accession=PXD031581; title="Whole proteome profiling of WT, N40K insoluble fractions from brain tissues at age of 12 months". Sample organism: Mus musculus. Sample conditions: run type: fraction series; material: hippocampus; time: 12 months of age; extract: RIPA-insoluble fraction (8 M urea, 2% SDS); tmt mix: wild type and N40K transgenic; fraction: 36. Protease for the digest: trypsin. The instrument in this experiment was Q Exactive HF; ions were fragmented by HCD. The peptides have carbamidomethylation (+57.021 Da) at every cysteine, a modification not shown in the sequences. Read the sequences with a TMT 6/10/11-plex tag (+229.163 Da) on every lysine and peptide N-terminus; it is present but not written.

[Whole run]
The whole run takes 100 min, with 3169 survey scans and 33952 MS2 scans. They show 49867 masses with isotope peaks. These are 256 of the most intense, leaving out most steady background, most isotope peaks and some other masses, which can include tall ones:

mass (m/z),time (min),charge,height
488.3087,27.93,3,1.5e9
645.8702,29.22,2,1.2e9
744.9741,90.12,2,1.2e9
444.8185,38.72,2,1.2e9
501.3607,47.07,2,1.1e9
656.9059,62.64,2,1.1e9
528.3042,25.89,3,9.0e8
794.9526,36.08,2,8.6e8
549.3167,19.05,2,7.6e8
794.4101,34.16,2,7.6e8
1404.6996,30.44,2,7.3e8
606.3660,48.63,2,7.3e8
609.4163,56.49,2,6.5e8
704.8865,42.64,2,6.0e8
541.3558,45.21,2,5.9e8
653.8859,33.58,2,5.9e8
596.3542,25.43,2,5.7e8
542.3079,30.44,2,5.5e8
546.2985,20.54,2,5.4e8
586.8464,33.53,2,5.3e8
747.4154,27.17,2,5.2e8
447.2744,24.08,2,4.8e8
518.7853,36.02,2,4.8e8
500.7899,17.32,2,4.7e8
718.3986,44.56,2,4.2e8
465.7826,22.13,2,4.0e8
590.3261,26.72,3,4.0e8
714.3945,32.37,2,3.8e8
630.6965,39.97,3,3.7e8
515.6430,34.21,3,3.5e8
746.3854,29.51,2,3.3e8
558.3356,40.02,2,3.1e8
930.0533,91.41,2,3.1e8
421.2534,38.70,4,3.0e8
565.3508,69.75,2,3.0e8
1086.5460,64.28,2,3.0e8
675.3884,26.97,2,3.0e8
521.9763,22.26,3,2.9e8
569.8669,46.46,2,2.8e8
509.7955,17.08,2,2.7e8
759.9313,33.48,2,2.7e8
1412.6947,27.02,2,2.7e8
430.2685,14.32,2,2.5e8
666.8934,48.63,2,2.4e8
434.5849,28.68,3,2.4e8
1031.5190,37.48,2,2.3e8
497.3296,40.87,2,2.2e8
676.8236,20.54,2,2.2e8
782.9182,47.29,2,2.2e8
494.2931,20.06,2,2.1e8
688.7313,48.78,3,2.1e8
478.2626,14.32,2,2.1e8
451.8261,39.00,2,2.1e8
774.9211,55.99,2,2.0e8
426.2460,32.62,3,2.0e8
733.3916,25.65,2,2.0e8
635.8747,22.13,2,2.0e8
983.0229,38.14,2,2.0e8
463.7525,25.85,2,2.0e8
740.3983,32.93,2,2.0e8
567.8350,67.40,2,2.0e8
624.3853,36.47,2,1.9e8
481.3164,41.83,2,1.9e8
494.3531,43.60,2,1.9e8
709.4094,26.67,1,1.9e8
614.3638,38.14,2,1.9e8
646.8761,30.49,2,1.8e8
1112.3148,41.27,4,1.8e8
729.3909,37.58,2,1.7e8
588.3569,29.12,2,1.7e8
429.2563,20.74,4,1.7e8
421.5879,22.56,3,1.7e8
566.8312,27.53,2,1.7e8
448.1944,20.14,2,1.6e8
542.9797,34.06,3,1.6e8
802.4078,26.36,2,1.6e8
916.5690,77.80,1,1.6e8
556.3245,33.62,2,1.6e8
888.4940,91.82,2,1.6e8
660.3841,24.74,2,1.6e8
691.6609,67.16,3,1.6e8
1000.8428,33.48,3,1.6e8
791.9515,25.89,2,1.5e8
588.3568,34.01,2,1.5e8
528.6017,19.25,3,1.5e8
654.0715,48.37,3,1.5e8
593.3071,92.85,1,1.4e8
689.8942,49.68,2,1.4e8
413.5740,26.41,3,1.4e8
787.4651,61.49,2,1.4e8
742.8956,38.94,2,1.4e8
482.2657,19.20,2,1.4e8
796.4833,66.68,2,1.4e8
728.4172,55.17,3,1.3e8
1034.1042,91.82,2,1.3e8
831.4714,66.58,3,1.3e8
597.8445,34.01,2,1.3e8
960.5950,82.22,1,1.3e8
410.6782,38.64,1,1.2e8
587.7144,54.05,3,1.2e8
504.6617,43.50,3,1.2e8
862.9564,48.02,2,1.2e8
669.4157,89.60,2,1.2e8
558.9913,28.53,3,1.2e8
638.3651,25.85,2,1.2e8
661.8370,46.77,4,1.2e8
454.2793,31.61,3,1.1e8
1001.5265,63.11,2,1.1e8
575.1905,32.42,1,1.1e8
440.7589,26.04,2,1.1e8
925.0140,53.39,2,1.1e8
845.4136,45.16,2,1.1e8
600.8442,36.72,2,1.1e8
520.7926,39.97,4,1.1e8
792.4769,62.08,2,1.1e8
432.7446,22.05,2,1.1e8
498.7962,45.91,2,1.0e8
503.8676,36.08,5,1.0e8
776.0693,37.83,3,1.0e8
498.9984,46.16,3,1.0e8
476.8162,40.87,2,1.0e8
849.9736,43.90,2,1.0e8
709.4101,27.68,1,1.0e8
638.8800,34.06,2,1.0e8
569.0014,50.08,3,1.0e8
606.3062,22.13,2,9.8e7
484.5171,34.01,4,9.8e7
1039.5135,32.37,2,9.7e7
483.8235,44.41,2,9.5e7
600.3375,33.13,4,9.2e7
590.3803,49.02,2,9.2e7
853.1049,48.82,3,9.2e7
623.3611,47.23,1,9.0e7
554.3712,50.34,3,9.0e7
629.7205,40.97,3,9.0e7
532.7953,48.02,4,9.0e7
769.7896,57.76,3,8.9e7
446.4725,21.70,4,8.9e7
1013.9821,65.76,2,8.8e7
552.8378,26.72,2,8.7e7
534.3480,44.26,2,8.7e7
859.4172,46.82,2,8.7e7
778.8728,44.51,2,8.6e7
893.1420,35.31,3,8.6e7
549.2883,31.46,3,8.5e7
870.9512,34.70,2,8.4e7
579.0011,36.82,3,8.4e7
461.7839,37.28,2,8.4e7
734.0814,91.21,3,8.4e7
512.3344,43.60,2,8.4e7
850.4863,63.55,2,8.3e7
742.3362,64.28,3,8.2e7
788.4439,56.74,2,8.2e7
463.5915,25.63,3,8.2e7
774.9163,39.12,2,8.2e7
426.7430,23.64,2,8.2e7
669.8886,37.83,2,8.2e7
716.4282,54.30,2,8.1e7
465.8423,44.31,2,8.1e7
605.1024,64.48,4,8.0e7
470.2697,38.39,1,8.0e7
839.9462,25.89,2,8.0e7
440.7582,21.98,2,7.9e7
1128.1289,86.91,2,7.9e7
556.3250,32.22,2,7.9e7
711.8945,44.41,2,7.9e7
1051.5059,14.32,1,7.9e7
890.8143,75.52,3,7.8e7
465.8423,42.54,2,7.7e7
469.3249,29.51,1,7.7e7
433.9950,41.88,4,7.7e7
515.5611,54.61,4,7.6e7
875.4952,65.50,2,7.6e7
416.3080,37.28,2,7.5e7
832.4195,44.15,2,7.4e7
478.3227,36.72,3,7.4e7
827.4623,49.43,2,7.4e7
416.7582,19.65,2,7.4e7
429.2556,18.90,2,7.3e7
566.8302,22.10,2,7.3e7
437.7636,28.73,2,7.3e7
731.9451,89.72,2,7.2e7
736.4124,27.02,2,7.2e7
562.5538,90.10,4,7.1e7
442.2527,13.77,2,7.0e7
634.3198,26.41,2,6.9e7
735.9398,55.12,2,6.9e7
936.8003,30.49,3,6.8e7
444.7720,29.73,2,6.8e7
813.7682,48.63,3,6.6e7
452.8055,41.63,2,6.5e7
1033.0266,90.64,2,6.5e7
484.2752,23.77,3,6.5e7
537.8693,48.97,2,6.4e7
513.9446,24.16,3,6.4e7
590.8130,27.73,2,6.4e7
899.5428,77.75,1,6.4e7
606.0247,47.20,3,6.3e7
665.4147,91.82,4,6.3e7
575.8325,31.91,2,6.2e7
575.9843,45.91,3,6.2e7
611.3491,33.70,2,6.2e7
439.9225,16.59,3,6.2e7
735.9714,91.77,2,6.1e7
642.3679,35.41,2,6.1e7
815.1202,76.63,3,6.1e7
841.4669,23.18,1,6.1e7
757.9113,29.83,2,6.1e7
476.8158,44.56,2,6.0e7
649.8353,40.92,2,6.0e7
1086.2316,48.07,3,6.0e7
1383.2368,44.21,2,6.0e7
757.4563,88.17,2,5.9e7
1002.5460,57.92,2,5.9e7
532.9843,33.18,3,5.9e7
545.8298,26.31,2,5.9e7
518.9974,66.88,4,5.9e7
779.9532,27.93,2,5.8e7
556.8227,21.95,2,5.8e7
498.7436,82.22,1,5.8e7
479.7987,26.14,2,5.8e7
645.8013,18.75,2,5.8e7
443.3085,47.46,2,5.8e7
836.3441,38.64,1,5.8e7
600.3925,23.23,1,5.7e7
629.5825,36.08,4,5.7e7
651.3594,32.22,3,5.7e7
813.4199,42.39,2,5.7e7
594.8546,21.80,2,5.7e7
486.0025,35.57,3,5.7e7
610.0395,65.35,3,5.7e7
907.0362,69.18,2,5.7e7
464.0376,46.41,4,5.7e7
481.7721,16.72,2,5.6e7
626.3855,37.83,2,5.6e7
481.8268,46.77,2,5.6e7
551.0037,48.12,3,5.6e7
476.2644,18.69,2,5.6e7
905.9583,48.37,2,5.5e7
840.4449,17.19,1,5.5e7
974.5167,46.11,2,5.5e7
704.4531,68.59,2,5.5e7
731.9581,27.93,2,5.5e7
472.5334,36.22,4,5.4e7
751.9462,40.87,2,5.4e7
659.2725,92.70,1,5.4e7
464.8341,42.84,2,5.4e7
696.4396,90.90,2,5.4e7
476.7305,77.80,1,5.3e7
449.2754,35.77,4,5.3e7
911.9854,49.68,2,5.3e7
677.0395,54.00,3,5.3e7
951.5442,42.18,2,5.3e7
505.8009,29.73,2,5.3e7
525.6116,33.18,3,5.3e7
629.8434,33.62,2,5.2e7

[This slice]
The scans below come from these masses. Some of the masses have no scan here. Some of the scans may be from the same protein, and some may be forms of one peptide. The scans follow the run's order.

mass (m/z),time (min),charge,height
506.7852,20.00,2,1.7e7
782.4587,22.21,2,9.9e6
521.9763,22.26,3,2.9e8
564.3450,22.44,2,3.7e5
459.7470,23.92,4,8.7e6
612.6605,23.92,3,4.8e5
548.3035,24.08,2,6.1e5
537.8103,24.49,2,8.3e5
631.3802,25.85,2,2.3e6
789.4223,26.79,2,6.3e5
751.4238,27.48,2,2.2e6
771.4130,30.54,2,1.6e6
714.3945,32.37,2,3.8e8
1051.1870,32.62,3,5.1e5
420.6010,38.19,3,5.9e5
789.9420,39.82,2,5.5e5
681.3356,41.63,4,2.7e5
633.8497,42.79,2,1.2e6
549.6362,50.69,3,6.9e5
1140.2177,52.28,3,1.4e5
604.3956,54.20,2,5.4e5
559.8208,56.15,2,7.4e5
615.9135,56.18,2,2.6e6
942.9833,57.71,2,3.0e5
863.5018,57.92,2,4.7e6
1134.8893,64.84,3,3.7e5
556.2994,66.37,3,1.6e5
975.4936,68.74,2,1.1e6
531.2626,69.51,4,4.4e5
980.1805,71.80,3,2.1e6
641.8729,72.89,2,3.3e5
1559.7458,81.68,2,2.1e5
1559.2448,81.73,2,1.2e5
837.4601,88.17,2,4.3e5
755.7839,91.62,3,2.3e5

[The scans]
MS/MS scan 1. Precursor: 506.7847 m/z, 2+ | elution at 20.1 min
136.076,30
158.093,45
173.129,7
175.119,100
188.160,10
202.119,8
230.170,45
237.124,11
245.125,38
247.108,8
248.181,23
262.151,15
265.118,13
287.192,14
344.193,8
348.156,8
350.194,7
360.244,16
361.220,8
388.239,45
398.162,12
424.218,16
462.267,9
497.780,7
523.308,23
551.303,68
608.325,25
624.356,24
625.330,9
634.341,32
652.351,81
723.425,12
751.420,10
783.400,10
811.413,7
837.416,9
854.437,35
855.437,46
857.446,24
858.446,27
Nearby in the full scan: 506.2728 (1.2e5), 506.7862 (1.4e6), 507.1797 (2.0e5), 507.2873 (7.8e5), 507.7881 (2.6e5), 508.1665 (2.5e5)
Candidate: GTYTVSR, probability 0.99
Protein: WD repeat-containing protein 7 (Wdr7, Q920I9)
What each peak is: 136.076 = immonium Y | 158.093 = y1-17 | 175.119 = y1 | 230.170 = cleaved tag | 237.124 = internal TY-28 | 245.125 = y2-17 | 247.108 = internal TY-18 | 262.151 = y2 | 265.118 = internal TY | 287.192 = b1 | 344.193 = y3-17 | 360.244 = a2 | 361.220 = y3 | 388.239 = b2 | 462.267 = y4 | 497.780 = precursor-18^2+ | 523.308 = a3 | 551.303 = b3 | 624.356 = a4 | 625.330 = y5 | 634.341 = b4-18 | 652.351 = b4 | 723.425 = a5 | 751.420 = b5

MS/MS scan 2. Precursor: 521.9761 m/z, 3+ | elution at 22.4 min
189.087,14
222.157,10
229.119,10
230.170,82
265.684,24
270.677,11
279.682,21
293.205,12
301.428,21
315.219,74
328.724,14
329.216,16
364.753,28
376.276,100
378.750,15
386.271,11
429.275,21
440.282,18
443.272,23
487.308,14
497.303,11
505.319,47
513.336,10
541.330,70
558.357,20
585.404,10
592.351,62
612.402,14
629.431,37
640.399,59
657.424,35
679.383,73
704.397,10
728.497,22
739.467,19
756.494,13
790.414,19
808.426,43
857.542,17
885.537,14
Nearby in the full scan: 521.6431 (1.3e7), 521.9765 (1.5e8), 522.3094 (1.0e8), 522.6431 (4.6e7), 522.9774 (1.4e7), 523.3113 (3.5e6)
Candidate: RATVVESSEK, probability 0.99
Protein: 14-3-3 protein gamma (Ywhag, P61982)
What each peak is: 229.119 = internal VE | 230.170 = cleaved tag | 270.677 = b3-18^2+ | 279.682 = b3^2+ | 329.216 = b4^2+ | 376.276 = y1 | 378.750 = b5^2+ | 386.271 = b1 | 440.282 = b2-17 | 443.272 = b6^2+ | 487.308 = y2-18 | 505.319 = y2 | 541.330 = b3-17 | 558.357 = b3 | 592.351 = y3 | 629.431 = a4 | 640.399 = b4-17 | 657.424 = b4 | 679.383 = y4 | 728.497 = a5 | 739.467 = b5-17 | 756.494 = b5 | 790.414 = y5-18 | 808.426 = y5 | 857.542 = a6 | 885.537 = b6

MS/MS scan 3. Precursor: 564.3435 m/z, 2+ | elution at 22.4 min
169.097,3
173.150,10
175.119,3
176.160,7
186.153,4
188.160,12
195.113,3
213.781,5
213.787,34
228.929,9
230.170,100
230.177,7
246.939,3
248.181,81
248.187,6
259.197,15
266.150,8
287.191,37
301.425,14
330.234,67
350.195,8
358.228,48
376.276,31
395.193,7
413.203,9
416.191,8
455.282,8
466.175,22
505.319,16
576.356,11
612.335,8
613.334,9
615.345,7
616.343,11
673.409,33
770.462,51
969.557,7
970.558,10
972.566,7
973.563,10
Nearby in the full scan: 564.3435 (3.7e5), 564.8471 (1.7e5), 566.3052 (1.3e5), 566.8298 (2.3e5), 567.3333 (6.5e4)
Candidate: GAPPAEK, probability 0.99
Protein: Guanine nucleotide-exchange factor SEC12 (Preb, Q9WUQ2)
What each peak is: 169.097 = internal AP | 195.113 = internal PP | 230.170 = cleaved tag | 259.197 = a1 | 266.150 = internal APP | 287.191 = b1 | 330.234 = a2 | 358.228 = b2 | 376.276 = y1 | 395.193 = internal PPAE | 455.282 = b3 | 505.319 = y2 | 576.356 = y3 | 673.409 = y4 | 770.462 = y5

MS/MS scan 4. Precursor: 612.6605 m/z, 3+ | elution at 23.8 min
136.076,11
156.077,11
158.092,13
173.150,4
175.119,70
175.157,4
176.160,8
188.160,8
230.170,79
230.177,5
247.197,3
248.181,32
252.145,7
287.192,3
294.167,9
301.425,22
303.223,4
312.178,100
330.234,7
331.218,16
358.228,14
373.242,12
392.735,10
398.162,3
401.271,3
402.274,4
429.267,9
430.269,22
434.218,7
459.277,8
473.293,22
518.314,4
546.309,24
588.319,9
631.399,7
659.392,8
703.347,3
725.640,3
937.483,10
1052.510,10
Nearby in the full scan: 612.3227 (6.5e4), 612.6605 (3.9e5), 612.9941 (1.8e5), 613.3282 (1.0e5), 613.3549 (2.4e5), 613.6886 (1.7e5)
Candidate: TQSIYDDKN(+0.98)HR, probability 0.90
Protein: Excitatory amino acid transporter 2 (Slc1a2, P43006)
What each peak is: 136.076 = immonium Y | 158.092 = y1-17 | 175.119 = y1 | 230.170 = cleaved tag | 294.167 = y2-18 | 303.223 = a1 | 312.178 = y2 | 331.218 = b1 | 392.735 = y4^2+ | 459.277 = b2 | 473.293 = internal DK | 518.314 = a3 | 546.309 = b3 | 588.319 = internal DDK | 631.399 = a4 | 659.392 = b4 | 703.347 = internal DDKN(+0.98) | 937.483 = b6 | 1052.510 = b7

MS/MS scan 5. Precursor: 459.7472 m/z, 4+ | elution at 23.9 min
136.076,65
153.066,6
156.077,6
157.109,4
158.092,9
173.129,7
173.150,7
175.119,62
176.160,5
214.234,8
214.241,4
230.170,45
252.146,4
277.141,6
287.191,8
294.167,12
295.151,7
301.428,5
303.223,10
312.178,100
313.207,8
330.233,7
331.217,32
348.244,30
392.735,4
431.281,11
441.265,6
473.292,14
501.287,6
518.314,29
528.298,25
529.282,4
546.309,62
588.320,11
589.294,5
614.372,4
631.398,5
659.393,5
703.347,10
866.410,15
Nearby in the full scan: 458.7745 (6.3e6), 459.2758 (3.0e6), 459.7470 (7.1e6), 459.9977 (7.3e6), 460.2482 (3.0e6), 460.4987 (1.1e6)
Same neutral mass as scan 4, in a different charge state and at about the same time. Shared peaks include scan 4's b1, b3, b4, y1, y2 and y4^2+.
Candidate: TQSIYDDKN(+0.98)HR, probability 0.99
Protein: Excitatory amino acid transporter 2 (Slc1a2, P43006)
What each peak is: 136.076 = immonium Y | 157.109 = y1-18 | 158.092 = y1-17 | 175.119 = y1 | 230.170 = cleaved tag | 294.167 = y2-18 | 295.151 = y2-17 | 303.223 = a1 | 312.178 = y2 | 331.217 = b1 | 392.735 = y4^2+ | 431.281 = a2 | 441.265 = b2-18 | 473.292 = internal DK | 518.314 = a3 | 528.298 = b3-18 | 529.282 = b3-17 | 546.309 = b3 | 588.320 = internal DDK | 589.294 = y7^2+ | 631.398 = a4 | 659.393 = b4 | 703.347 = internal DDKN(+0.98)

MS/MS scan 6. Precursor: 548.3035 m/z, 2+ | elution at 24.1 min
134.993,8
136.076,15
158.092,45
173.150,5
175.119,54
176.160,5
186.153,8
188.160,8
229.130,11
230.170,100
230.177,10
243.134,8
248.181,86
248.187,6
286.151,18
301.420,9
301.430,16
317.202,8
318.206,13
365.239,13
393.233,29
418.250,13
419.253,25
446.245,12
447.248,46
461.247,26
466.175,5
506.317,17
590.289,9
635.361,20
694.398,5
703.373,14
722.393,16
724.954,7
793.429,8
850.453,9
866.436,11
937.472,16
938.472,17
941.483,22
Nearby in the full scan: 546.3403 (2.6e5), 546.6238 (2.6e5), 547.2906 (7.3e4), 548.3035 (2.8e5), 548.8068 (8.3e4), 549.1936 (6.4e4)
Candidate: YIESAGAR, probability 0.99
Protein: Gamma-glutamyl hydrolase (Ggh, Q9Z0L8)
What each peak is: 136.076 = immonium Y | 158.092 = y1-17 | 175.119 = y1 | 229.130 = y2-17 | 230.170 = cleaved tag | 286.151 = y3-17 | 365.239 = a1 | 393.233 = b1 | 461.247 = y5 | 506.317 = b2 | 590.289 = y6 | 635.361 = b3 | 694.398 = a4 | 703.373 = y7 | 722.393 = b4 | 793.429 = b5 | 850.453 = b6

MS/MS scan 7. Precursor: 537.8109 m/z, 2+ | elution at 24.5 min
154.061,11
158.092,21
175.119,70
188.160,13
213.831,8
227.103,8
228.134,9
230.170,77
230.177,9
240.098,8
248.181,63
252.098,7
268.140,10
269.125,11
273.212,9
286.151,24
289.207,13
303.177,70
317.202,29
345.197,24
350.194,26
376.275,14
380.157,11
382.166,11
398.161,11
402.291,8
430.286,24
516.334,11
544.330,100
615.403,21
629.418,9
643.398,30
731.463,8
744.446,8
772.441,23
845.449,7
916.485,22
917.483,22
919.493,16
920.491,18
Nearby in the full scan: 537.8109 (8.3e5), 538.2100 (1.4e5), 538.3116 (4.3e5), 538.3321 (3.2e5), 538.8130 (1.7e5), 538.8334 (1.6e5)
Candidate: SLNVEQR, probability 0.99
Protein: E3 ubiquitin-protein ligase RNF123 (Rnf123, Q5XPI3)
What each peak is: 158.092 = y1-17 | 175.119 = y1 | 228.134 = internal LN | 230.170 = cleaved tag | 286.151 = y2-17 | 289.207 = a1 | 303.177 = y2 | 317.202 = b1 | 402.291 = a2 | 430.286 = b2 | 516.334 = a3 | 544.330 = b3 | 615.403 = a4 | 643.398 = b4 | 744.446 = a5 | 772.441 = b5

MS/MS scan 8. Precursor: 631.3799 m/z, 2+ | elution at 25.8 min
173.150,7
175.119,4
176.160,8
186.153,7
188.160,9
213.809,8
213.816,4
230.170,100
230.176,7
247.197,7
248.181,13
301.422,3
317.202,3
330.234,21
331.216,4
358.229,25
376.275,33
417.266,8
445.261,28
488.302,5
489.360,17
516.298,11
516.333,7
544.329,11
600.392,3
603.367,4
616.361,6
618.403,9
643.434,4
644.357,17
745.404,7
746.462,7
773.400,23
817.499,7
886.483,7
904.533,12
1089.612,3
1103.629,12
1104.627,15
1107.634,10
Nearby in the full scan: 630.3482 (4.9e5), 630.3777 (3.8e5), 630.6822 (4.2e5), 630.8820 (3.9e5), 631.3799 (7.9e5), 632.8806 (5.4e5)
Candidate: QSAQELK, probability 0.99
Protein: Target of rapamycin complex 2 subunit MAPKAP1 (Mapkap1, Q8BKH7)
What each peak is: 230.170 = cleaved tag | 330.234 = a1 | 358.229 = b1 | 376.275 = y1 | 417.266 = a2 | 445.261 = b2 | 488.302 = a3 | 489.360 = y2 | 516.298 = b3 | 600.392 = y3-18 | 616.361 = a4 | 618.403 = y3 | 644.357 = b4 | 745.404 = a5 | 746.462 = y4 | 773.400 = b5 | 817.499 = y5 | 886.483 = b6 | 904.533 = y6

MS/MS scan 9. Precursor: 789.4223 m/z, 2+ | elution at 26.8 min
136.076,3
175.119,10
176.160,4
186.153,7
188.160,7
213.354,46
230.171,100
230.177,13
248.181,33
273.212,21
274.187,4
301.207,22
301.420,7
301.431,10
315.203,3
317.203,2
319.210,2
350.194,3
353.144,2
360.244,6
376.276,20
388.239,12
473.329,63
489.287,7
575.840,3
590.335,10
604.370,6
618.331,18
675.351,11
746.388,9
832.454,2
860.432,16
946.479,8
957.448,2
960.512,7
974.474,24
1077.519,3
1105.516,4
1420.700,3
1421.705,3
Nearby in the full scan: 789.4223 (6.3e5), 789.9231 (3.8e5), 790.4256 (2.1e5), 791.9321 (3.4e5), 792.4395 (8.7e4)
Candidate: ASTEGANNMPK, probability 0.99
Protein: Excitatory amino acid transporter 2 (Slc1a2, P43006)
What each peak is: 230.171 = cleaved tag | 273.212 = a1 | 301.207 = b1 | 360.244 = a2 | 376.276 = y1 | 388.239 = b2 | 473.329 = y2 | 489.287 = b3 | 590.335 = a4 | 604.370 = y3 | 618.331 = b4 | 675.351 = b5 | 746.388 = b6 | 832.454 = y5 | 860.432 = b7 | 946.479 = a8 | 957.448 = b8-17 | 960.512 = y7 | 974.474 = b8 | 1077.519 = a9 | 1105.516 = b9

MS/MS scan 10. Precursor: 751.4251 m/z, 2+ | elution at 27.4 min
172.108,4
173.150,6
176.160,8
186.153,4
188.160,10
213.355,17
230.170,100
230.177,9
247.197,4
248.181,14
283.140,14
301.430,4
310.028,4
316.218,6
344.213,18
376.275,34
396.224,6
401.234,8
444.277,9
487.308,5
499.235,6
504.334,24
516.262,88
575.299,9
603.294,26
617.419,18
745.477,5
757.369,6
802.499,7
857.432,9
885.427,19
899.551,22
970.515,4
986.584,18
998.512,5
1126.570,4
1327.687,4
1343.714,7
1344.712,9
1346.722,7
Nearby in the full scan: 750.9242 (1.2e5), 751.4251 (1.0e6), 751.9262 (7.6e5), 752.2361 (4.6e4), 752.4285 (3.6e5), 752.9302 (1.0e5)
Candidate: NGDSPGQLQK, probability 0.99
Protein: Protein mono-ADP-ribosyltransferase PARP4 (Parp4, E9PYK3)
What each peak is: 230.170 = cleaved tag | 283.140 = internal PGQ | 316.218 = a1 | 344.213 = b1 | 376.275 = y1 | 396.224 = internal PGQL | 401.234 = b2 | 487.308 = y2-17 | 499.235 = b3-17 | 504.334 = y2 | 516.262 = b3 | 575.299 = a4 | 603.294 = b4 | 617.419 = y3 | 745.477 = y4 | 757.369 = b6 | 802.499 = y5 | 857.432 = a7 | 885.427 = b7 | 899.551 = y6 | 970.515 = a8 | 986.584 = y7 | 998.512 = b8 | 1126.570 = b9

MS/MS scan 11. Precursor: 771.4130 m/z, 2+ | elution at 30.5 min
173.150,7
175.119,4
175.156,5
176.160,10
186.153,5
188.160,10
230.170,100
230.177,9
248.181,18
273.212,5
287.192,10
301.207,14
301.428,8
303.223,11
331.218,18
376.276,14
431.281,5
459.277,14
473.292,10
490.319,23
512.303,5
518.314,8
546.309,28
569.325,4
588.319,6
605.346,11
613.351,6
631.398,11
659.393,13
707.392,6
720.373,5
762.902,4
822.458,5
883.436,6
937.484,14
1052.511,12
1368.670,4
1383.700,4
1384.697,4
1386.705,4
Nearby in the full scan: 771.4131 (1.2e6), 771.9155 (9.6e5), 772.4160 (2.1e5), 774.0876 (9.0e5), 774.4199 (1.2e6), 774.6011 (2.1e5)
Compared with scan 4, the neutral mass is about 294.15 Da lighter. Shared peaks include scan 4's b1, b2, b3, b4, b6 and b7.
Candidate: TQSIYDDKN, probability 0.99
Protein: Excitatory amino acid transporter 2 (Slc1a2, P43006)
What each peak is: 230.170 = cleaved tag | 303.223 = a1 | 331.218 = b1 | 431.281 = a2 | 459.277 = b2 | 473.292 = y2-17 | 490.319 = y2 | 518.314 = a3 | 546.309 = b3 | 588.319 = y3-17 | 605.346 = y3 | 631.398 = a4 | 659.393 = b4 | 720.373 = y4 | 762.902 = precursor-17^2+ | 822.458 = b5 | 883.436 = y5 | 937.484 = b6 | 1052.511 = b7

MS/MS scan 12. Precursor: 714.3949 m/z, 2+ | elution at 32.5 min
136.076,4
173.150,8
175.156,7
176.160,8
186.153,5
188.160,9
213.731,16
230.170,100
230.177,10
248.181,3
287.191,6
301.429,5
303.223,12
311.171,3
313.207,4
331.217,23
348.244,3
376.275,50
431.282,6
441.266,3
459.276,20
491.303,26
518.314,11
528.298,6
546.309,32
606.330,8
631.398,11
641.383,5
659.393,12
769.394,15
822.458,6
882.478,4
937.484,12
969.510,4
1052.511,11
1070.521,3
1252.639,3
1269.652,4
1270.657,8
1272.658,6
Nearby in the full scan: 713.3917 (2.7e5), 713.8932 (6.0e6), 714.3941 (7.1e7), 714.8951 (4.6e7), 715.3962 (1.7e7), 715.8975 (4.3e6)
Against scan 11, this peptide measures about 114.04 Da lighter. Shared peaks include scan 11's b1, b2, b3, b4, b5, b6 and b7. Moved by the same mass: scan 11's y2 to 376.275 (y1 here), y3 to 491.303 (y2 here), y4 to 606.330 (y3 here), y5 to 769.394 (y4 here).
Candidate: TQSIYDDK, probability 0.99
Protein: Excitatory amino acid transporter 2 (Slc1a2, P43006)
What each peak is: 136.076 = immonium Y | 230.170 = cleaved tag | 303.223 = a1 | 331.217 = b1 | 376.275 = y1 | 431.282 = a2 | 441.266 = b2-18 | 459.276 = b2 | 491.303 = y2 | 518.314 = a3 | 528.298 = b3-18 | 546.309 = b3 | 606.330 = y3 | 631.398 = a4 | 641.383 = b4-18 | 659.393 = b4 | 769.394 = y4 | 822.458 = b5 | 882.478 = y5 | 937.484 = b6 | 969.510 = y6 | 1052.511 = b7

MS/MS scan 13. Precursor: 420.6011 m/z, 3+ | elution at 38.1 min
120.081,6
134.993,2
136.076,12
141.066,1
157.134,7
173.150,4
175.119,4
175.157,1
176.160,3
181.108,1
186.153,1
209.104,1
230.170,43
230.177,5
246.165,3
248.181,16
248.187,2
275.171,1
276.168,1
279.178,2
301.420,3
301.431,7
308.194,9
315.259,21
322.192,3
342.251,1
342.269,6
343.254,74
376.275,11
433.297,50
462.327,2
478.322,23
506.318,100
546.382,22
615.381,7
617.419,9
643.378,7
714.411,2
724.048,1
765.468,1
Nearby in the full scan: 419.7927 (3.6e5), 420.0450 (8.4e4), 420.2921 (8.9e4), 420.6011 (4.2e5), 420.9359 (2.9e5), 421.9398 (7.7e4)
Candidate: LYHALGK, probability 0.99
Protein: Anaphase-promoting complex subunit 5 (Anapc5, Q8BTZ4)
What each peak is: 136.076 = immonium Y | 181.108 = internal HA-28 | 209.104 = internal HA | 230.170 = cleaved tag | 315.259 = a1 | 322.192 = b3^2+ | 343.254 = b1 | 376.275 = y1 | 433.297 = y2 | 478.322 = a2 | 506.318 = b2 | 546.382 = y3 | 615.381 = a3 | 617.419 = y4 | 643.378 = b3 | 714.411 = b4

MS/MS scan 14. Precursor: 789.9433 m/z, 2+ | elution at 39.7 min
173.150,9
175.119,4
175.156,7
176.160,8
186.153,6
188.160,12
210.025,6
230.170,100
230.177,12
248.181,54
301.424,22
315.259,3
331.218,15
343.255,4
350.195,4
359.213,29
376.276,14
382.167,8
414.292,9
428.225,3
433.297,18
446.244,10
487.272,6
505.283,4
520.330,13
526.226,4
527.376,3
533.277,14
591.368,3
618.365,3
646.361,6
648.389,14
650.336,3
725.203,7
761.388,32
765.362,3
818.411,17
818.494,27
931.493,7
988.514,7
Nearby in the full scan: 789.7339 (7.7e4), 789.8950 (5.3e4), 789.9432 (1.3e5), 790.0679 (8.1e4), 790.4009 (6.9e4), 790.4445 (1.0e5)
Candidate: ESSLDGLGASGK, probability 0.99
Protein: RelA-associated inhibitor (Ppp1r13l, Q5I1X5)
What each peak is: 230.170 = cleaved tag | 331.218 = a1 | 359.213 = b1 | 376.276 = y1 | 433.297 = y2 | 446.244 = b2 | 505.283 = a3 | 520.330 = y3 | 533.277 = b3 | 591.368 = y4 | 618.365 = a4 | 646.361 = b4 | 648.389 = y5 | 761.388 = b5 | 818.411 = b6 | 818.494 = y7 | 931.493 = b7 | 988.514 = b8

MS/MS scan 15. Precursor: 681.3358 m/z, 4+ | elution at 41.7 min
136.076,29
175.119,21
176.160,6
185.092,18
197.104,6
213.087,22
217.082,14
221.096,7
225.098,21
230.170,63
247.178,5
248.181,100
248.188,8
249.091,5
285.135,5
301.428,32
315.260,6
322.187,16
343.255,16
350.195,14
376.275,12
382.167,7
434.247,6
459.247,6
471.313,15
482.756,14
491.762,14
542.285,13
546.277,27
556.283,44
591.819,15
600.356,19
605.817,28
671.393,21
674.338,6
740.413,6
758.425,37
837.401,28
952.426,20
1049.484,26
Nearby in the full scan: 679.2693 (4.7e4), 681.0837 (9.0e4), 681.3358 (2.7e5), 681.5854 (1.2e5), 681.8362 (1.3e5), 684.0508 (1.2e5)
Candidate: IQEASHSQ(+0.98)VLTM(+15.99)TPDYQSHFR as its M+1 isotope, probability 0.90
What each peak is: 136.076 = immonium Y | 175.119 = y1 | 185.092 = internal PD-28 | 197.104 = internal SH-28 | 213.087 = internal PD | 217.082 = internal SQ(+0.98) | 221.096 = internal TM(+15.99)-28 | 225.098 = internal SH | 230.170 = cleaved tag | 249.091 = internal TM(+15.99) | 285.135 = internal HF | 315.260 = a1 | 322.187 = y2 | 343.255 = b1 | 459.247 = y3 | 471.313 = b2 | 482.756 = b7-18^2+ | 491.762 = b7^2+ | 546.277 = y4 | 556.283 = b8^2+ | 600.356 = b3 | 605.817 = b9^2+ | 671.393 = b4 | 674.338 = y5 | 740.413 = b5-18 | 758.425 = b5 | 837.401 = y6 | 952.426 = y7 | 1049.484 = y8

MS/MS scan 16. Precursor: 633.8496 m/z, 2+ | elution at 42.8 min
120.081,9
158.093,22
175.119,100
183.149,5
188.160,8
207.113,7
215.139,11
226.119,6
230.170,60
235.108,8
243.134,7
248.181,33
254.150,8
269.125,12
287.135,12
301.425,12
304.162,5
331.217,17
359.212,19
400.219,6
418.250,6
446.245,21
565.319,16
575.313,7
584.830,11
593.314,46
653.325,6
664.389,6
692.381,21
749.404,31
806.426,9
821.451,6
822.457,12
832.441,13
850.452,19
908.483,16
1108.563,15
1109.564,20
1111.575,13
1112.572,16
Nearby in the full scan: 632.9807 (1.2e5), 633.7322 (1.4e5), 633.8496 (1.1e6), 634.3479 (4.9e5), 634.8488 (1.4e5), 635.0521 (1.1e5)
Candidate: ESFVGTLER, probability 0.99
Protein: Dual serine/threonine and tyrosine protein kinase (Dstyk, Q6XUX1)
What each peak is: 120.081 = immonium F | 158.093 = y1-17 | 175.119 = y1 | 207.113 = internal SF-28 | 215.139 = internal TL | 230.170 = cleaved tag | 235.108 = internal SF | 243.134 = internal LE | 287.135 = y2-17 | 304.162 = y2 | 331.217 = a1 | 359.212 = b1 | 400.219 = y3-17 | 418.250 = a2 | 446.245 = b2 | 565.319 = a3 | 575.313 = y5 | 593.314 = b3 | 664.389 = a4 | 692.381 = b4 | 749.404 = b5 | 821.451 = y7 | 822.457 = a6 | 832.441 = b6-18 | 850.452 = b6 | 908.483 = y8

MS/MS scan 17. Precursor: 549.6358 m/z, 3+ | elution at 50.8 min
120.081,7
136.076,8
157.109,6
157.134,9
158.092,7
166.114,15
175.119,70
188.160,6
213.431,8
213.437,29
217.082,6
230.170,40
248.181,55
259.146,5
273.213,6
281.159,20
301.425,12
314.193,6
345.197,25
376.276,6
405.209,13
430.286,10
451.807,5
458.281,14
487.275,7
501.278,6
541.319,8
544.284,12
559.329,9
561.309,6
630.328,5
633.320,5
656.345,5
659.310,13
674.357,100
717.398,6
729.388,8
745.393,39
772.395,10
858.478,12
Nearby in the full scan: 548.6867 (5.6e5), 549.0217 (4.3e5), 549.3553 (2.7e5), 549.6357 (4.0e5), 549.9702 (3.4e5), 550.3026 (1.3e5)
Candidate: DLTDALLDTERR, probability 0.99
Protein: Autophagy-related protein 2 homolog A (Atg2a, Q6P4T0)
What each peak is: 157.109 = y1-18 | 158.092 = y1-17 | 166.114 = y2^2+ | 175.119 = y1 | 217.082 = internal TD | 230.170 = cleaved tag | 281.159 = y4^2+ | 314.193 = y2-17 | 345.197 = b1 | 430.286 = a2 | 458.281 = b2 | 487.275 = y8^2+ | 541.319 = b3-18 | 544.284 = y4-17 | 559.329 = b3 | 561.309 = y4 | 656.345 = b4-18 | 659.310 = y5-17 | 674.357 = b4 | 717.398 = a5 | 745.393 = b5 | 772.395 = y6-17 | 858.478 = b6

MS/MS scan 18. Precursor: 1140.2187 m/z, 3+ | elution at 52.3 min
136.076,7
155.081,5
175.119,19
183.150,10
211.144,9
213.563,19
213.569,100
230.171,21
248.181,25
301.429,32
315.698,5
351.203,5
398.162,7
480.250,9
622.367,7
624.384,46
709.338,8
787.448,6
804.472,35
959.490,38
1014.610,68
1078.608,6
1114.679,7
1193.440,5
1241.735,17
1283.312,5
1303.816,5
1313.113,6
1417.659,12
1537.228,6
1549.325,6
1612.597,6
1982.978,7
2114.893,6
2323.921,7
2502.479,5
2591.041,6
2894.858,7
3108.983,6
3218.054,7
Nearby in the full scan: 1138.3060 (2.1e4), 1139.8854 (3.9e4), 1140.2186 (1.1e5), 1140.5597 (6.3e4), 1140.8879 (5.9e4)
Candidate: QRGSWDSQQDGSGYESDGAVPLPM(+15.99)PGPVVR as its M+1 isotope, probability 0.35 or QRGSWDSQQDGSGYESDGAVP(+15.99)LPMPGPVVR as its M+1 isotope, probability 0.10 or QRGSWDSQQDGSGYESDGAVPLP(+15.99)MPGPVVR as its M+1 isotope, probability 0.10
Protein: Rho GTPase-activating protein 39 (Arhgap39, P59281), if the peptide is right
What each peak is for the first candidate: 136.076 = immonium Y | 175.119 = y1 | 230.171 = cleaved tag | 351.203 = internal PGPV | 480.250 = b6^2+ | 624.384 = y6 | 709.338 = b10^2+ | 804.472 = y8-64 | 959.490 = b6 | 1014.610 = y10-64 | 1078.608 = y10 | 1241.735 = y13-64 | 1417.659 = b10 | 1982.978 = y20-18

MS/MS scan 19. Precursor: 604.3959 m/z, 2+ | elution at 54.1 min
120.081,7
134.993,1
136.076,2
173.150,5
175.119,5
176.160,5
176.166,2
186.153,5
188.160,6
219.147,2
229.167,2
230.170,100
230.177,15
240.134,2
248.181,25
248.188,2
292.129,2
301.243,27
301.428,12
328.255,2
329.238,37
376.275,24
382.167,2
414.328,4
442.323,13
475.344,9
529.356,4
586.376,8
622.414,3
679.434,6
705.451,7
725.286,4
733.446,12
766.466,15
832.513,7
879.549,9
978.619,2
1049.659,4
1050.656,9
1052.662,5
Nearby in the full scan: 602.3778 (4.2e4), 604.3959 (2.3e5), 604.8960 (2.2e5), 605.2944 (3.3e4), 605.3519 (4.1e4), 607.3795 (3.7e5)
Candidate: VISGFVK, probability 0.99
Protein: Nucleolar complex protein 3 homolog (Noc3l, Q8VI84)
What each peak is: 120.081 = immonium F | 230.170 = cleaved tag | 292.129 = internal SGF | 301.243 = a1 | 329.238 = b1 | 376.275 = y1 | 414.328 = a2 | 442.323 = b2 | 475.344 = y2 | 529.356 = b3 | 586.376 = b4 | 622.414 = y3 | 679.434 = y4 | 705.451 = a5 | 733.446 = b5 | 766.466 = y5 | 832.513 = b6 | 879.549 = y6

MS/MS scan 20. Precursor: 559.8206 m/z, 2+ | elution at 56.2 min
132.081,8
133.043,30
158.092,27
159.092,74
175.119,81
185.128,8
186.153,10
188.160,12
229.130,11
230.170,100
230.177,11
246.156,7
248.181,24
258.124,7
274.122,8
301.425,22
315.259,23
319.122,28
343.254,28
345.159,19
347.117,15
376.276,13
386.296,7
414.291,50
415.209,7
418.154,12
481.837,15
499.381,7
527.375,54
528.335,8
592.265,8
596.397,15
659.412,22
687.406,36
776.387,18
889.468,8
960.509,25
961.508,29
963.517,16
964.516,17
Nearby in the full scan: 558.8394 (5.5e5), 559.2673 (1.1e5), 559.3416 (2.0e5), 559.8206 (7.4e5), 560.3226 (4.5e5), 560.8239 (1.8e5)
Candidate: LALCWAR, probability 0.99
Protein: Zinc finger SWIM domain-containing protein 8 (Zswim8, Q3UHH1)
What each peak is: 133.043 = immonium C(cam) | 158.092 = y1-17 | 159.092 = immonium W | 175.119 = y1 | 185.128 = internal AL | 229.130 = y2-17 | 230.170 = cleaved tag | 246.156 = y2 | 258.124 = internal WA | 274.122 = internal LC | 315.259 = a1 | 319.122 = internal CW-28 | 343.254 = b1 | 345.159 = internal ALC | 347.117 = internal CW | 386.296 = a2 | 414.291 = b2 | 415.209 = y3-17 | 418.154 = internal CWA | 499.381 = a3 | 527.375 = b3 | 592.265 = y4 | 659.412 = a4 | 687.406 = b4 | 776.387 = y6

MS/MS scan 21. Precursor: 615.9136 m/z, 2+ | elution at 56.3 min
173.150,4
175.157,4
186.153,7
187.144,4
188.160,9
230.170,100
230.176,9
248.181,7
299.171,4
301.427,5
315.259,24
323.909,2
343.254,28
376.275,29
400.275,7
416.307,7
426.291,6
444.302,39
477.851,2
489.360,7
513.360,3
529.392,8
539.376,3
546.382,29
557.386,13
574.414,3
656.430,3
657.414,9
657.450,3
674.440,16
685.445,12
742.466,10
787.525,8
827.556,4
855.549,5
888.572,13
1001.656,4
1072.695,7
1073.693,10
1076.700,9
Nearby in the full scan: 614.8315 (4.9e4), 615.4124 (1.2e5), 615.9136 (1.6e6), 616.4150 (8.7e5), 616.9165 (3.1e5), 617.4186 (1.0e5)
Candidate: LTIQGLK, probability 0.99
Protein: Aconitate hydratase, mitochondrial (Aco2, Q99KI0)
What each peak is: 230.170 = cleaved tag | 299.171 = internal IQG | 315.259 = a1 | 343.254 = b1 | 376.275 = y1 | 416.307 = a2 | 426.291 = b2-18 | 444.302 = b2 | 489.360 = y2 | 529.392 = a3 | 539.376 = b3-18 | 546.382 = y3 | 557.386 = b3 | 656.430 = y4-18 | 657.414 = y4-17 | 657.450 = a4 | 674.440 = y4 | 685.445 = b4 | 742.466 = b5 | 787.525 = y5 | 827.556 = a6 | 855.549 = b6 | 888.572 = y6

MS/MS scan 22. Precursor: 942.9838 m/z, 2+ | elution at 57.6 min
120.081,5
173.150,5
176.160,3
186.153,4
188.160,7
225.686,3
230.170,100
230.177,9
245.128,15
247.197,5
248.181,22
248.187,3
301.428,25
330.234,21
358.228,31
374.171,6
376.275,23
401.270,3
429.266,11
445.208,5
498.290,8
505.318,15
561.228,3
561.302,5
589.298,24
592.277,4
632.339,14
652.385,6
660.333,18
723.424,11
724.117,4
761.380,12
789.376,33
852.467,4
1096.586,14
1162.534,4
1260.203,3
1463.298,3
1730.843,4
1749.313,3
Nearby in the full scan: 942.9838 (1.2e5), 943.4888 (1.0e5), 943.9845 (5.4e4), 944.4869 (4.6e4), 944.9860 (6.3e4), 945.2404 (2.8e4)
Candidate: QACAEPFEAFEK, probability 0.99
Protein: Coiled-coil-helix-coiled-coil-helix domain-containing protein 5 (Chchd5, Q9CQP3)
What each peak is: 120.081 = immonium F | 230.170 = cleaved tag | 245.128 = internal PF | 330.234 = a1 | 358.228 = b1 | 374.171 = internal EPF | 376.275 = y1 | 401.270 = a2 | 429.266 = b2 | 445.208 = internal AEPF | 505.318 = y2 | 561.302 = a3 | 589.298 = b3 | 592.277 = internal PFEAF | 632.339 = a4 | 652.385 = y3 | 660.333 = b4 | 723.424 = y4 | 761.380 = a5 | 789.376 = b5 | 852.467 = y5 | 1096.586 = y7 | 1162.534 = b8

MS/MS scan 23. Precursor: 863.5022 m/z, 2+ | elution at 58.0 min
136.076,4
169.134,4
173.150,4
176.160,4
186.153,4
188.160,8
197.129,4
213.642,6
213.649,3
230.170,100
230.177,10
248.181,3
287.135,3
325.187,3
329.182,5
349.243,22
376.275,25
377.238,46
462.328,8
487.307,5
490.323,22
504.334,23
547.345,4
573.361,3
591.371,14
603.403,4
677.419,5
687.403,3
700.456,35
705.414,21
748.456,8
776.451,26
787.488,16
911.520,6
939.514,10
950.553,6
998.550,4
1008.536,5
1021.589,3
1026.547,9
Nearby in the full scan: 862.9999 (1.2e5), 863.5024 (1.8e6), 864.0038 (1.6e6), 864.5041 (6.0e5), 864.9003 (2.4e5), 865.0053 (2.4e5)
Candidate: FLTNAYSPVQK, probability 0.99
Protein: PiggyBac transposable element-derived protein 5 (Pgbd5, D3YZI9)
What each peak is: 136.076 = immonium Y | 169.134 = internal PV-28 | 197.129 = internal PV | 230.170 = cleaved tag | 287.135 = internal TNA | 325.187 = internal PVQ | 329.182 = internal LTN | 349.243 = a1 | 376.275 = y1 | 377.238 = b1 | 462.328 = a2 | 487.307 = y2-17 | 490.323 = b2 | 504.334 = y2 | 573.361 = b3-18 | 591.371 = b3 | 603.403 = y3 | 677.419 = a4 | 687.403 = b4-18 | 700.456 = y4 | 705.414 = b4 | 748.456 = a5 | 776.451 = b5 | 787.488 = y5 | 911.520 = a6 | 939.514 = b6 | 950.553 = y6 | 998.550 = a7 | 1008.536 = b7-18 | 1021.589 = y7 | 1026.547 = b7

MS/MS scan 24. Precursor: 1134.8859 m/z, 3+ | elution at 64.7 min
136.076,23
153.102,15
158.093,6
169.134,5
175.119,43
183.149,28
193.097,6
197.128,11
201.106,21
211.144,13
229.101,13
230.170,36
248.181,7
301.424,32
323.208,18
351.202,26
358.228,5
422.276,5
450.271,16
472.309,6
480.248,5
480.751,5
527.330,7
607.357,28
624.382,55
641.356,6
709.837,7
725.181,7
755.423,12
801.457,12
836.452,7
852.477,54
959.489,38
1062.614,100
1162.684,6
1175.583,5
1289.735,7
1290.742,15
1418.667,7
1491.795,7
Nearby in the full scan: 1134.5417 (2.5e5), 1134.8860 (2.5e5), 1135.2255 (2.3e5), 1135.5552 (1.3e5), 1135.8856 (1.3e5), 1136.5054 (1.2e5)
Candidate: QRGSWDSQQDGSGYESDGAVPLPMPGPVVR as its M+1 isotope, probability 0.60 or QRGSWDSQ(+0.98)QDGSGYESDGAVPLPMPGPVVR, probability 0.20 or QRGSWDSQQ(+0.98)DGSGYESDGAVPLPMPGPVVR, probability 0.10
Protein: Rho GTPase-activating protein 39 (Arhgap39, P59281)
What each peak is for the first candidate: 136.076 = immonium Y | 158.093 = y1-17 | 169.134 = internal VP-28 | 175.119 = y1 | 183.149 = internal PL-28 | 197.128 = internal VP | 201.106 = internal PM-28 | 211.144 = internal PL | 229.101 = internal PM | 230.170 = cleaved tag | 351.202 = internal PGPV | 358.228 = b1 | 450.271 = internal PGPVV | 480.248 = b6^2+ | 480.751 = b6^2+ isotope | 527.330 = y5 | 607.357 = y6-17 | 624.382 = y6 | 641.356 = b4-17 | 755.423 = y7 | 852.477 = y8 | 959.489 = b6 | 1062.614 = y10 | 1289.735 = y13 | 1290.742 = y13 isotope | 1491.795 = y15

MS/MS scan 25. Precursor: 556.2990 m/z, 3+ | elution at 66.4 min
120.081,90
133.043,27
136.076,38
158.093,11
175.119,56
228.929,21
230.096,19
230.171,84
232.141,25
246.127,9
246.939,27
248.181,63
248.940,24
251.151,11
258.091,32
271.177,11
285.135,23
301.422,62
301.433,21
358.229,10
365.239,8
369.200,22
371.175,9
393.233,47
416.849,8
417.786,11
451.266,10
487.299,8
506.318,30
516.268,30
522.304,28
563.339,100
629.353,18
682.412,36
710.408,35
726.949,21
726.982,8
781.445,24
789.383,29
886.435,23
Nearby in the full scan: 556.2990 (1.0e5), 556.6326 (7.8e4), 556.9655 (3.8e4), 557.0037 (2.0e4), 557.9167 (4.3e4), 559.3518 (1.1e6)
Candidate: YIGFAPCIFHGR, probability 0.99
Protein: Diacylglycerol O-acyltransferase 2 (Dgat2, Q9DCV3)
What each peak is: 120.081 = immonium F | 133.043 = immonium C(cam) | 136.076 = immonium Y | 158.093 = y1-17 | 175.119 = y1 | 230.096 = internal PC-28 | 230.171 = cleaved tag | 232.141 = y2 | 258.091 = internal PC | 285.135 = internal FH | 365.239 = a1 | 369.200 = y3 | 371.175 = internal PCI | 393.233 = b1 | 506.318 = b2 | 516.268 = y4 | 563.339 = b3 | 629.353 = y5 | 682.412 = a4 | 710.408 = b4 | 781.445 = b5 | 789.383 = y6 | 886.435 = y7

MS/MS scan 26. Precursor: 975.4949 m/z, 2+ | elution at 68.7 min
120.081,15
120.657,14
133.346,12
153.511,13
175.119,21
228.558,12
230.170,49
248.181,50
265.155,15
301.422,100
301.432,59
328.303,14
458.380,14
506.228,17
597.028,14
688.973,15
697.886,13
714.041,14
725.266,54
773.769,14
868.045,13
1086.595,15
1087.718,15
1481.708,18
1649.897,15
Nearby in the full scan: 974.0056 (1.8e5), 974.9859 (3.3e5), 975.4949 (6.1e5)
Candidate: unassigned

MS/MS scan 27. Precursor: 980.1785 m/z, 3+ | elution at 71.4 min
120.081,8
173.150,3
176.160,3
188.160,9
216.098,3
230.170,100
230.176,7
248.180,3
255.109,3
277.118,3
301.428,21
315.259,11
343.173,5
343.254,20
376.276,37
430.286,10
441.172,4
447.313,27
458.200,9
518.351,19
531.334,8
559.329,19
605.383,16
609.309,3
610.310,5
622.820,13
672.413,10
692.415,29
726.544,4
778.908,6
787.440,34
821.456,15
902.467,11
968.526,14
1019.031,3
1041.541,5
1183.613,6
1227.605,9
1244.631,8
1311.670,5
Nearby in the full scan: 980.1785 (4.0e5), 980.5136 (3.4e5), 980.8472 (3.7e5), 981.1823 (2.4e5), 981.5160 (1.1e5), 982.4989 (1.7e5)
Candidate: LSELDDRADALQAGASQFESSAAK, probability 0.99
Protein: Vesicle-associated membrane protein 1 (Vamp1, Q62442)
What each peak is: 120.081 = immonium F | 216.098 = internal SQ | 230.170 = cleaved tag | 277.118 = internal FE | 315.259 = a1 | 343.173 = internal DRA | 343.254 = b1 | 376.276 = y1 | 430.286 = b2 | 447.313 = y2 | 458.200 = internal DDRA | 518.351 = y3 | 531.334 = a3 | 559.329 = b3 | 605.383 = y4 | 622.820 = b9^2+ | 672.413 = b4 | 692.415 = y5 | 778.908 = b12^2+ | 787.440 = b5 | 821.456 = y6 | 902.467 = b6 | 968.526 = y7 | 1019.031 = y18^2+ | 1041.541 = b7-17 | 1183.613 = y9 | 1227.605 = b9-17 | 1244.631 = b9 | 1311.670 = y11

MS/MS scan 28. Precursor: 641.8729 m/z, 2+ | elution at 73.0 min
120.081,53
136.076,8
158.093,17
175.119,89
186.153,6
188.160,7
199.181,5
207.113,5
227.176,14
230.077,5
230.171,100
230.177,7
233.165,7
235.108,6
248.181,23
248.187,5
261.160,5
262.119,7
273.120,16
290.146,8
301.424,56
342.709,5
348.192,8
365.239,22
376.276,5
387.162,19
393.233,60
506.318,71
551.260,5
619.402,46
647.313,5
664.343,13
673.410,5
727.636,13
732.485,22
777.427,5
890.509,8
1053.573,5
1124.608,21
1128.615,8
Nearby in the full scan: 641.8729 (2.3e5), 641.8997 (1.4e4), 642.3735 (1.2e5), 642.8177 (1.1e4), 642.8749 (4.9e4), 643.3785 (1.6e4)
Candidate: YLILFNDR, probability 0.99
Protein: FYVE, RhoGEF and PH domain-containing protein 1 (Fgd1, P52734)
What each peak is: 120.081 = immonium F | 136.076 = immonium Y | 158.093 = y1-17 | 175.119 = y1 | 199.181 = internal LI-28 | 227.176 = internal LI | 230.077 = internal ND | 230.171 = cleaved tag | 233.165 = internal LF-28 | 261.160 = internal LF | 262.119 = internal FN | 273.120 = y2-17 | 290.146 = y2 | 365.239 = a1 | 387.162 = y3-17 | 393.233 = b1 | 506.318 = b2 | 551.260 = y4 | 619.402 = b3 | 647.313 = y5-17 | 664.343 = y5 | 732.485 = b4 | 777.427 = y6 | 890.509 = y7

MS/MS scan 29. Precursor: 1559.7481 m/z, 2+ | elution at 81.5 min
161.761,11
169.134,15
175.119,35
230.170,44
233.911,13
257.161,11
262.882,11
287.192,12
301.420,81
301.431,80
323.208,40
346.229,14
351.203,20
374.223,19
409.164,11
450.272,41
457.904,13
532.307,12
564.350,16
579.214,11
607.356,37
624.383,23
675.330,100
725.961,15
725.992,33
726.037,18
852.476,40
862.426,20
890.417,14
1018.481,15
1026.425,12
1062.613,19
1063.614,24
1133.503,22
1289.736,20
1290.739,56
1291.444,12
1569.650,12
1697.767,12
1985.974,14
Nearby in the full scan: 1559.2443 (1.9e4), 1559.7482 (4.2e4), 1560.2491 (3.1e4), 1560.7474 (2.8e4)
Candidate: GSWDSQQDGSGYESDGAVPLPMPGPVVR as its M+1 isotope, probability 0.90
Protein: Rho GTPase-activating protein 39 (Arhgap39, P59281)
What each peak is: 175.119 = y1 | 230.170 = cleaved tag | 257.161 = y2-17 | 287.192 = b1 | 346.229 = a2 | 351.203 = internal PGPV | 374.223 = b2 | 450.272 = internal PGPVV | 532.307 = a3 | 607.356 = y6-17 | 624.383 = y6 | 675.330 = b4 | 852.476 = y8 | 862.426 = a6 | 890.417 = b6 | 1018.481 = b7 | 1062.613 = y10 | 1063.614 = y10 isotope | 1133.503 = b8 | 1289.736 = y13 | 1290.739 = y13 isotope

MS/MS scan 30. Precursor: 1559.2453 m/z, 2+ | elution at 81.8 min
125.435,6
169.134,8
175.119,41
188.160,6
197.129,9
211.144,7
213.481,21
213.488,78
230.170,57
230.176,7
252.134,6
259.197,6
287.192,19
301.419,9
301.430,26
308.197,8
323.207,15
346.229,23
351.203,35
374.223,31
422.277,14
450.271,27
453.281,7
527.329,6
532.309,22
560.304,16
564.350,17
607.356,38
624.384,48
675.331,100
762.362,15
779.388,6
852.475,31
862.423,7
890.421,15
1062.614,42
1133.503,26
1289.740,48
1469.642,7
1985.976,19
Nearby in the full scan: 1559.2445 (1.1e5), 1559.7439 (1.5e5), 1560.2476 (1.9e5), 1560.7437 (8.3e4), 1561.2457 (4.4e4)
Candidate: GSWDSQQDGSGYESDGAVPLPMPGPVVR, probability 0.90
Protein: Rho GTPase-activating protein 39 (Arhgap39, P59281)
What each peak is: 169.134 = internal VP-28 | 175.119 = y1 | 197.129 = internal VP | 211.144 = internal PL | 230.170 = cleaved tag | 252.134 = internal PGP | 259.197 = a1 | 287.192 = b1 | 308.197 = internal PLP | 346.229 = a2 | 351.203 = internal PGPV | 374.223 = b2 | 450.271 = internal PGPVV | 453.281 = y4-17 | 527.329 = y5 | 532.309 = a3 | 560.304 = b3 | 607.356 = y6-17 | 624.384 = y6 | 675.331 = b4 | 762.362 = b5 | 852.475 = y8 | 862.423 = a6 | 890.421 = b6 | 1062.614 = y10 | 1133.503 = b8 | 1289.740 = y13

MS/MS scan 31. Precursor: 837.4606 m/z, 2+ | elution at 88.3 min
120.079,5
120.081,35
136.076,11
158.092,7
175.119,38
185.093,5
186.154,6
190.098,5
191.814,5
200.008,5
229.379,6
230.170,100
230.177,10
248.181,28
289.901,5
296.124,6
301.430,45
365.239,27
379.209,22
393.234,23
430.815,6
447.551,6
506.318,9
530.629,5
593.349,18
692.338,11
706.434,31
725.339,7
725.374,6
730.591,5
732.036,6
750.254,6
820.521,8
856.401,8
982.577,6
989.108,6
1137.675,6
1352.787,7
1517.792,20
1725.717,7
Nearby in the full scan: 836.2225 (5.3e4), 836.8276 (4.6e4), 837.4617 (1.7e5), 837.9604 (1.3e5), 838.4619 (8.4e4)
Candidate: YLSLLYPSEGFR, probability 0.99
Protein: Protein mono-ADP-ribosyltransferase PARP4 (Parp4, E9PYK3)
What each peak is: 120.081 = immonium F | 136.076 = immonium Y | 158.092 = y1-17 | 175.119 = y1 | 185.093 = internal PS | 230.170 = cleaved tag | 365.239 = a1 | 379.209 = y3 | 393.234 = b1 | 506.318 = b2 | 593.349 = b3 | 692.338 = y6 | 706.434 = b4 | 982.577 = b6

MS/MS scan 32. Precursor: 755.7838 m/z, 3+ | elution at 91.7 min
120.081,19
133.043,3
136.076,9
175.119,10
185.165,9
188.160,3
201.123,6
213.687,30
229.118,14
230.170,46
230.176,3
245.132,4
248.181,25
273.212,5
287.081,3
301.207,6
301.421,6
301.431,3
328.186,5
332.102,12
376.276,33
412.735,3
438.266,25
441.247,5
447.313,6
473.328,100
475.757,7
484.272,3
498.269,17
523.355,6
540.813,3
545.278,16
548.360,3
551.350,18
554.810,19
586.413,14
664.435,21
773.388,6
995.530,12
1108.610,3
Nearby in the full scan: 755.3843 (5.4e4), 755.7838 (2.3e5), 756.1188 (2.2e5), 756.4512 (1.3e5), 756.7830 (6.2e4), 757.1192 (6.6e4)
Candidate: AHILCGNLMLVEVIPK, probability 0.99
Protein: Pleckstrin homology domain containing, family G (with RhoGef domain) member 1 (Plekhg1, A0A5F8MPP0)
What each peak is: 133.043 = immonium C(cam) | 201.123 = internal VE-28 | 229.118 = internal VE | 230.170 = cleaved tag | 245.132 = internal LM | 273.212 = a1 | 301.207 = b1 | 328.186 = internal VEV | 332.102 = internal CGN | 376.276 = y1 | 412.735 = b5^2+ | 438.266 = b2 | 441.247 = b6^2+ | 473.328 = y2 | 498.269 = b7^2+ | 523.355 = a3 | 551.350 = b3 | 554.810 = b8^2+ | 586.413 = y3 | 664.435 = b4 | 995.530 = b7 | 1108.610 = b8

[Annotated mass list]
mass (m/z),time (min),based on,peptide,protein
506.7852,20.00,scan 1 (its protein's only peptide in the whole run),GTYTVSR,Wdr7 (rests on one peptide)
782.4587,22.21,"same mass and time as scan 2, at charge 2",RATVVESSEK,Ywhag
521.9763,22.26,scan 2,RATVVESSEK,Ywhag
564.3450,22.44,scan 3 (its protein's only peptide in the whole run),GAPPAEK,Preb (rests on one peptide)
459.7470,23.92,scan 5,TQSIYDDKN(+0.98)HR,Slc1a2
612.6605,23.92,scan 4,TQSIYDDKN(+0.98)HR,Slc1a2
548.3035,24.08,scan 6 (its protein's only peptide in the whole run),YIESAGAR,Ggh (rests on one peptide)
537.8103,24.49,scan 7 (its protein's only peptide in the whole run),SLNVEQR,Rnf123 (rests on one peptide)
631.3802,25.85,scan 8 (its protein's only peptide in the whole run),QSAQELK,Mapkap1 (rests on one peptide)
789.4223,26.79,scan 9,ASTEGANNMPK,Slc1a2
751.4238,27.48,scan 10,NGDSPGQLQK,Parp4
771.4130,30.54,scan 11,TQSIYDDKN,Slc1a2
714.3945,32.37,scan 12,TQSIYDDK,Slc1a2
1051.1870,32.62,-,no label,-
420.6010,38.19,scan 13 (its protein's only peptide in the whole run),LYHALGK,Anapc5 (rests on one peptide)
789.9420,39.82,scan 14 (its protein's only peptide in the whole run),ESSLDGLGASGK,Ppp1r13l (rests on one peptide)
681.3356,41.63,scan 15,IQEASHSQ(+0.98)VLTM(+15.99)TPDYQSHFR as its M+1 isotope,-
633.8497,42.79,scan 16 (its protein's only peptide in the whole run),ESFVGTLER,Dstyk (rests on one peptide)
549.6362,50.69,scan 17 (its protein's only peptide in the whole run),DLTDALLDTERR,Atg2a (rests on one peptide)
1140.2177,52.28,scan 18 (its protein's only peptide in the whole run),QRGSWDSQQDGSGYESDGAVPLPM(+15.99)PGPVVR as its M+1 isotope (only a guess),"Arhgap39, if the peptide is right (rests on one peptide)"
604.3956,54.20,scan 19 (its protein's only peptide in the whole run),VISGFVK,Noc3l (rests on one peptide)
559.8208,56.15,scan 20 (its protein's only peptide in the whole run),LALCWAR,Zswim8 (rests on one peptide)
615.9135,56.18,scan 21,LTIQGLK,Aco2
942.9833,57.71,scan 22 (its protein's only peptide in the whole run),QACAEPFEAFEK,Chchd5 (rests on one peptide)
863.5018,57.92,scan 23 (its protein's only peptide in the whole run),FLTNAYSPVQK,Pgbd5 (rests on one peptide)
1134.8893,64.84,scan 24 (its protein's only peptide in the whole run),QRGSWDSQQDGSGYESDGAVPLPMPGPVVR as its M+1 isotope (uncertain),Arhgap39 (rests on one peptide)
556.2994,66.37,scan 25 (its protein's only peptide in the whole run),YIGFAPCIFHGR,Dgat2 (rests on one peptide)
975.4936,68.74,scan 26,no label,-
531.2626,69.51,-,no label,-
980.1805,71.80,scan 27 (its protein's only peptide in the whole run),LSELDDRADALQAGASQFESSAAK,Vamp1 (rests on one peptide)
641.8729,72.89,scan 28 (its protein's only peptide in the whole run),YLILFNDR,Fgd1 (rests on one peptide)
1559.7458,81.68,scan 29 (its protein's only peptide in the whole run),GSWDSQQDGSGYESDGAVPLPMPGPVVR as its M+1 isotope,Arhgap39 (rests on one peptide)
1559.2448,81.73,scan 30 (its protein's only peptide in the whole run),GSWDSQQDGSGYESDGAVPLPMPGPVVR,Arhgap39 (rests on one peptide)
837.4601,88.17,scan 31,YLSLLYPSEGFR,Parp4
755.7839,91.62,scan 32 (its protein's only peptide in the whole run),AHILCGNLMLVEVIPK,Plekhg1 (rests on one peptide)

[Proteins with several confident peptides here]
- Scans 4, 5, 9, 11 and 12: 4 peptides of Excitatory amino acid transporter 2 (Slc1a2, P43006). These scans cover residues 2-12 and 518-528 of its 572 residues.
- Scans 10 and 31: 2 peptides of Protein mono-ADP-ribosyltransferase PARP4 (Parp4, E9PYK3). These scans cover residues 303-312 and 952-963 of its 1969 residues.
- Scans 24, 29 and 30: 2 peptides of Rho GTPase-activating protein 39 (Arhgap39, P59281). These scans cover residues 565-594 of its 1107 residues. Scan 18 may belong here too.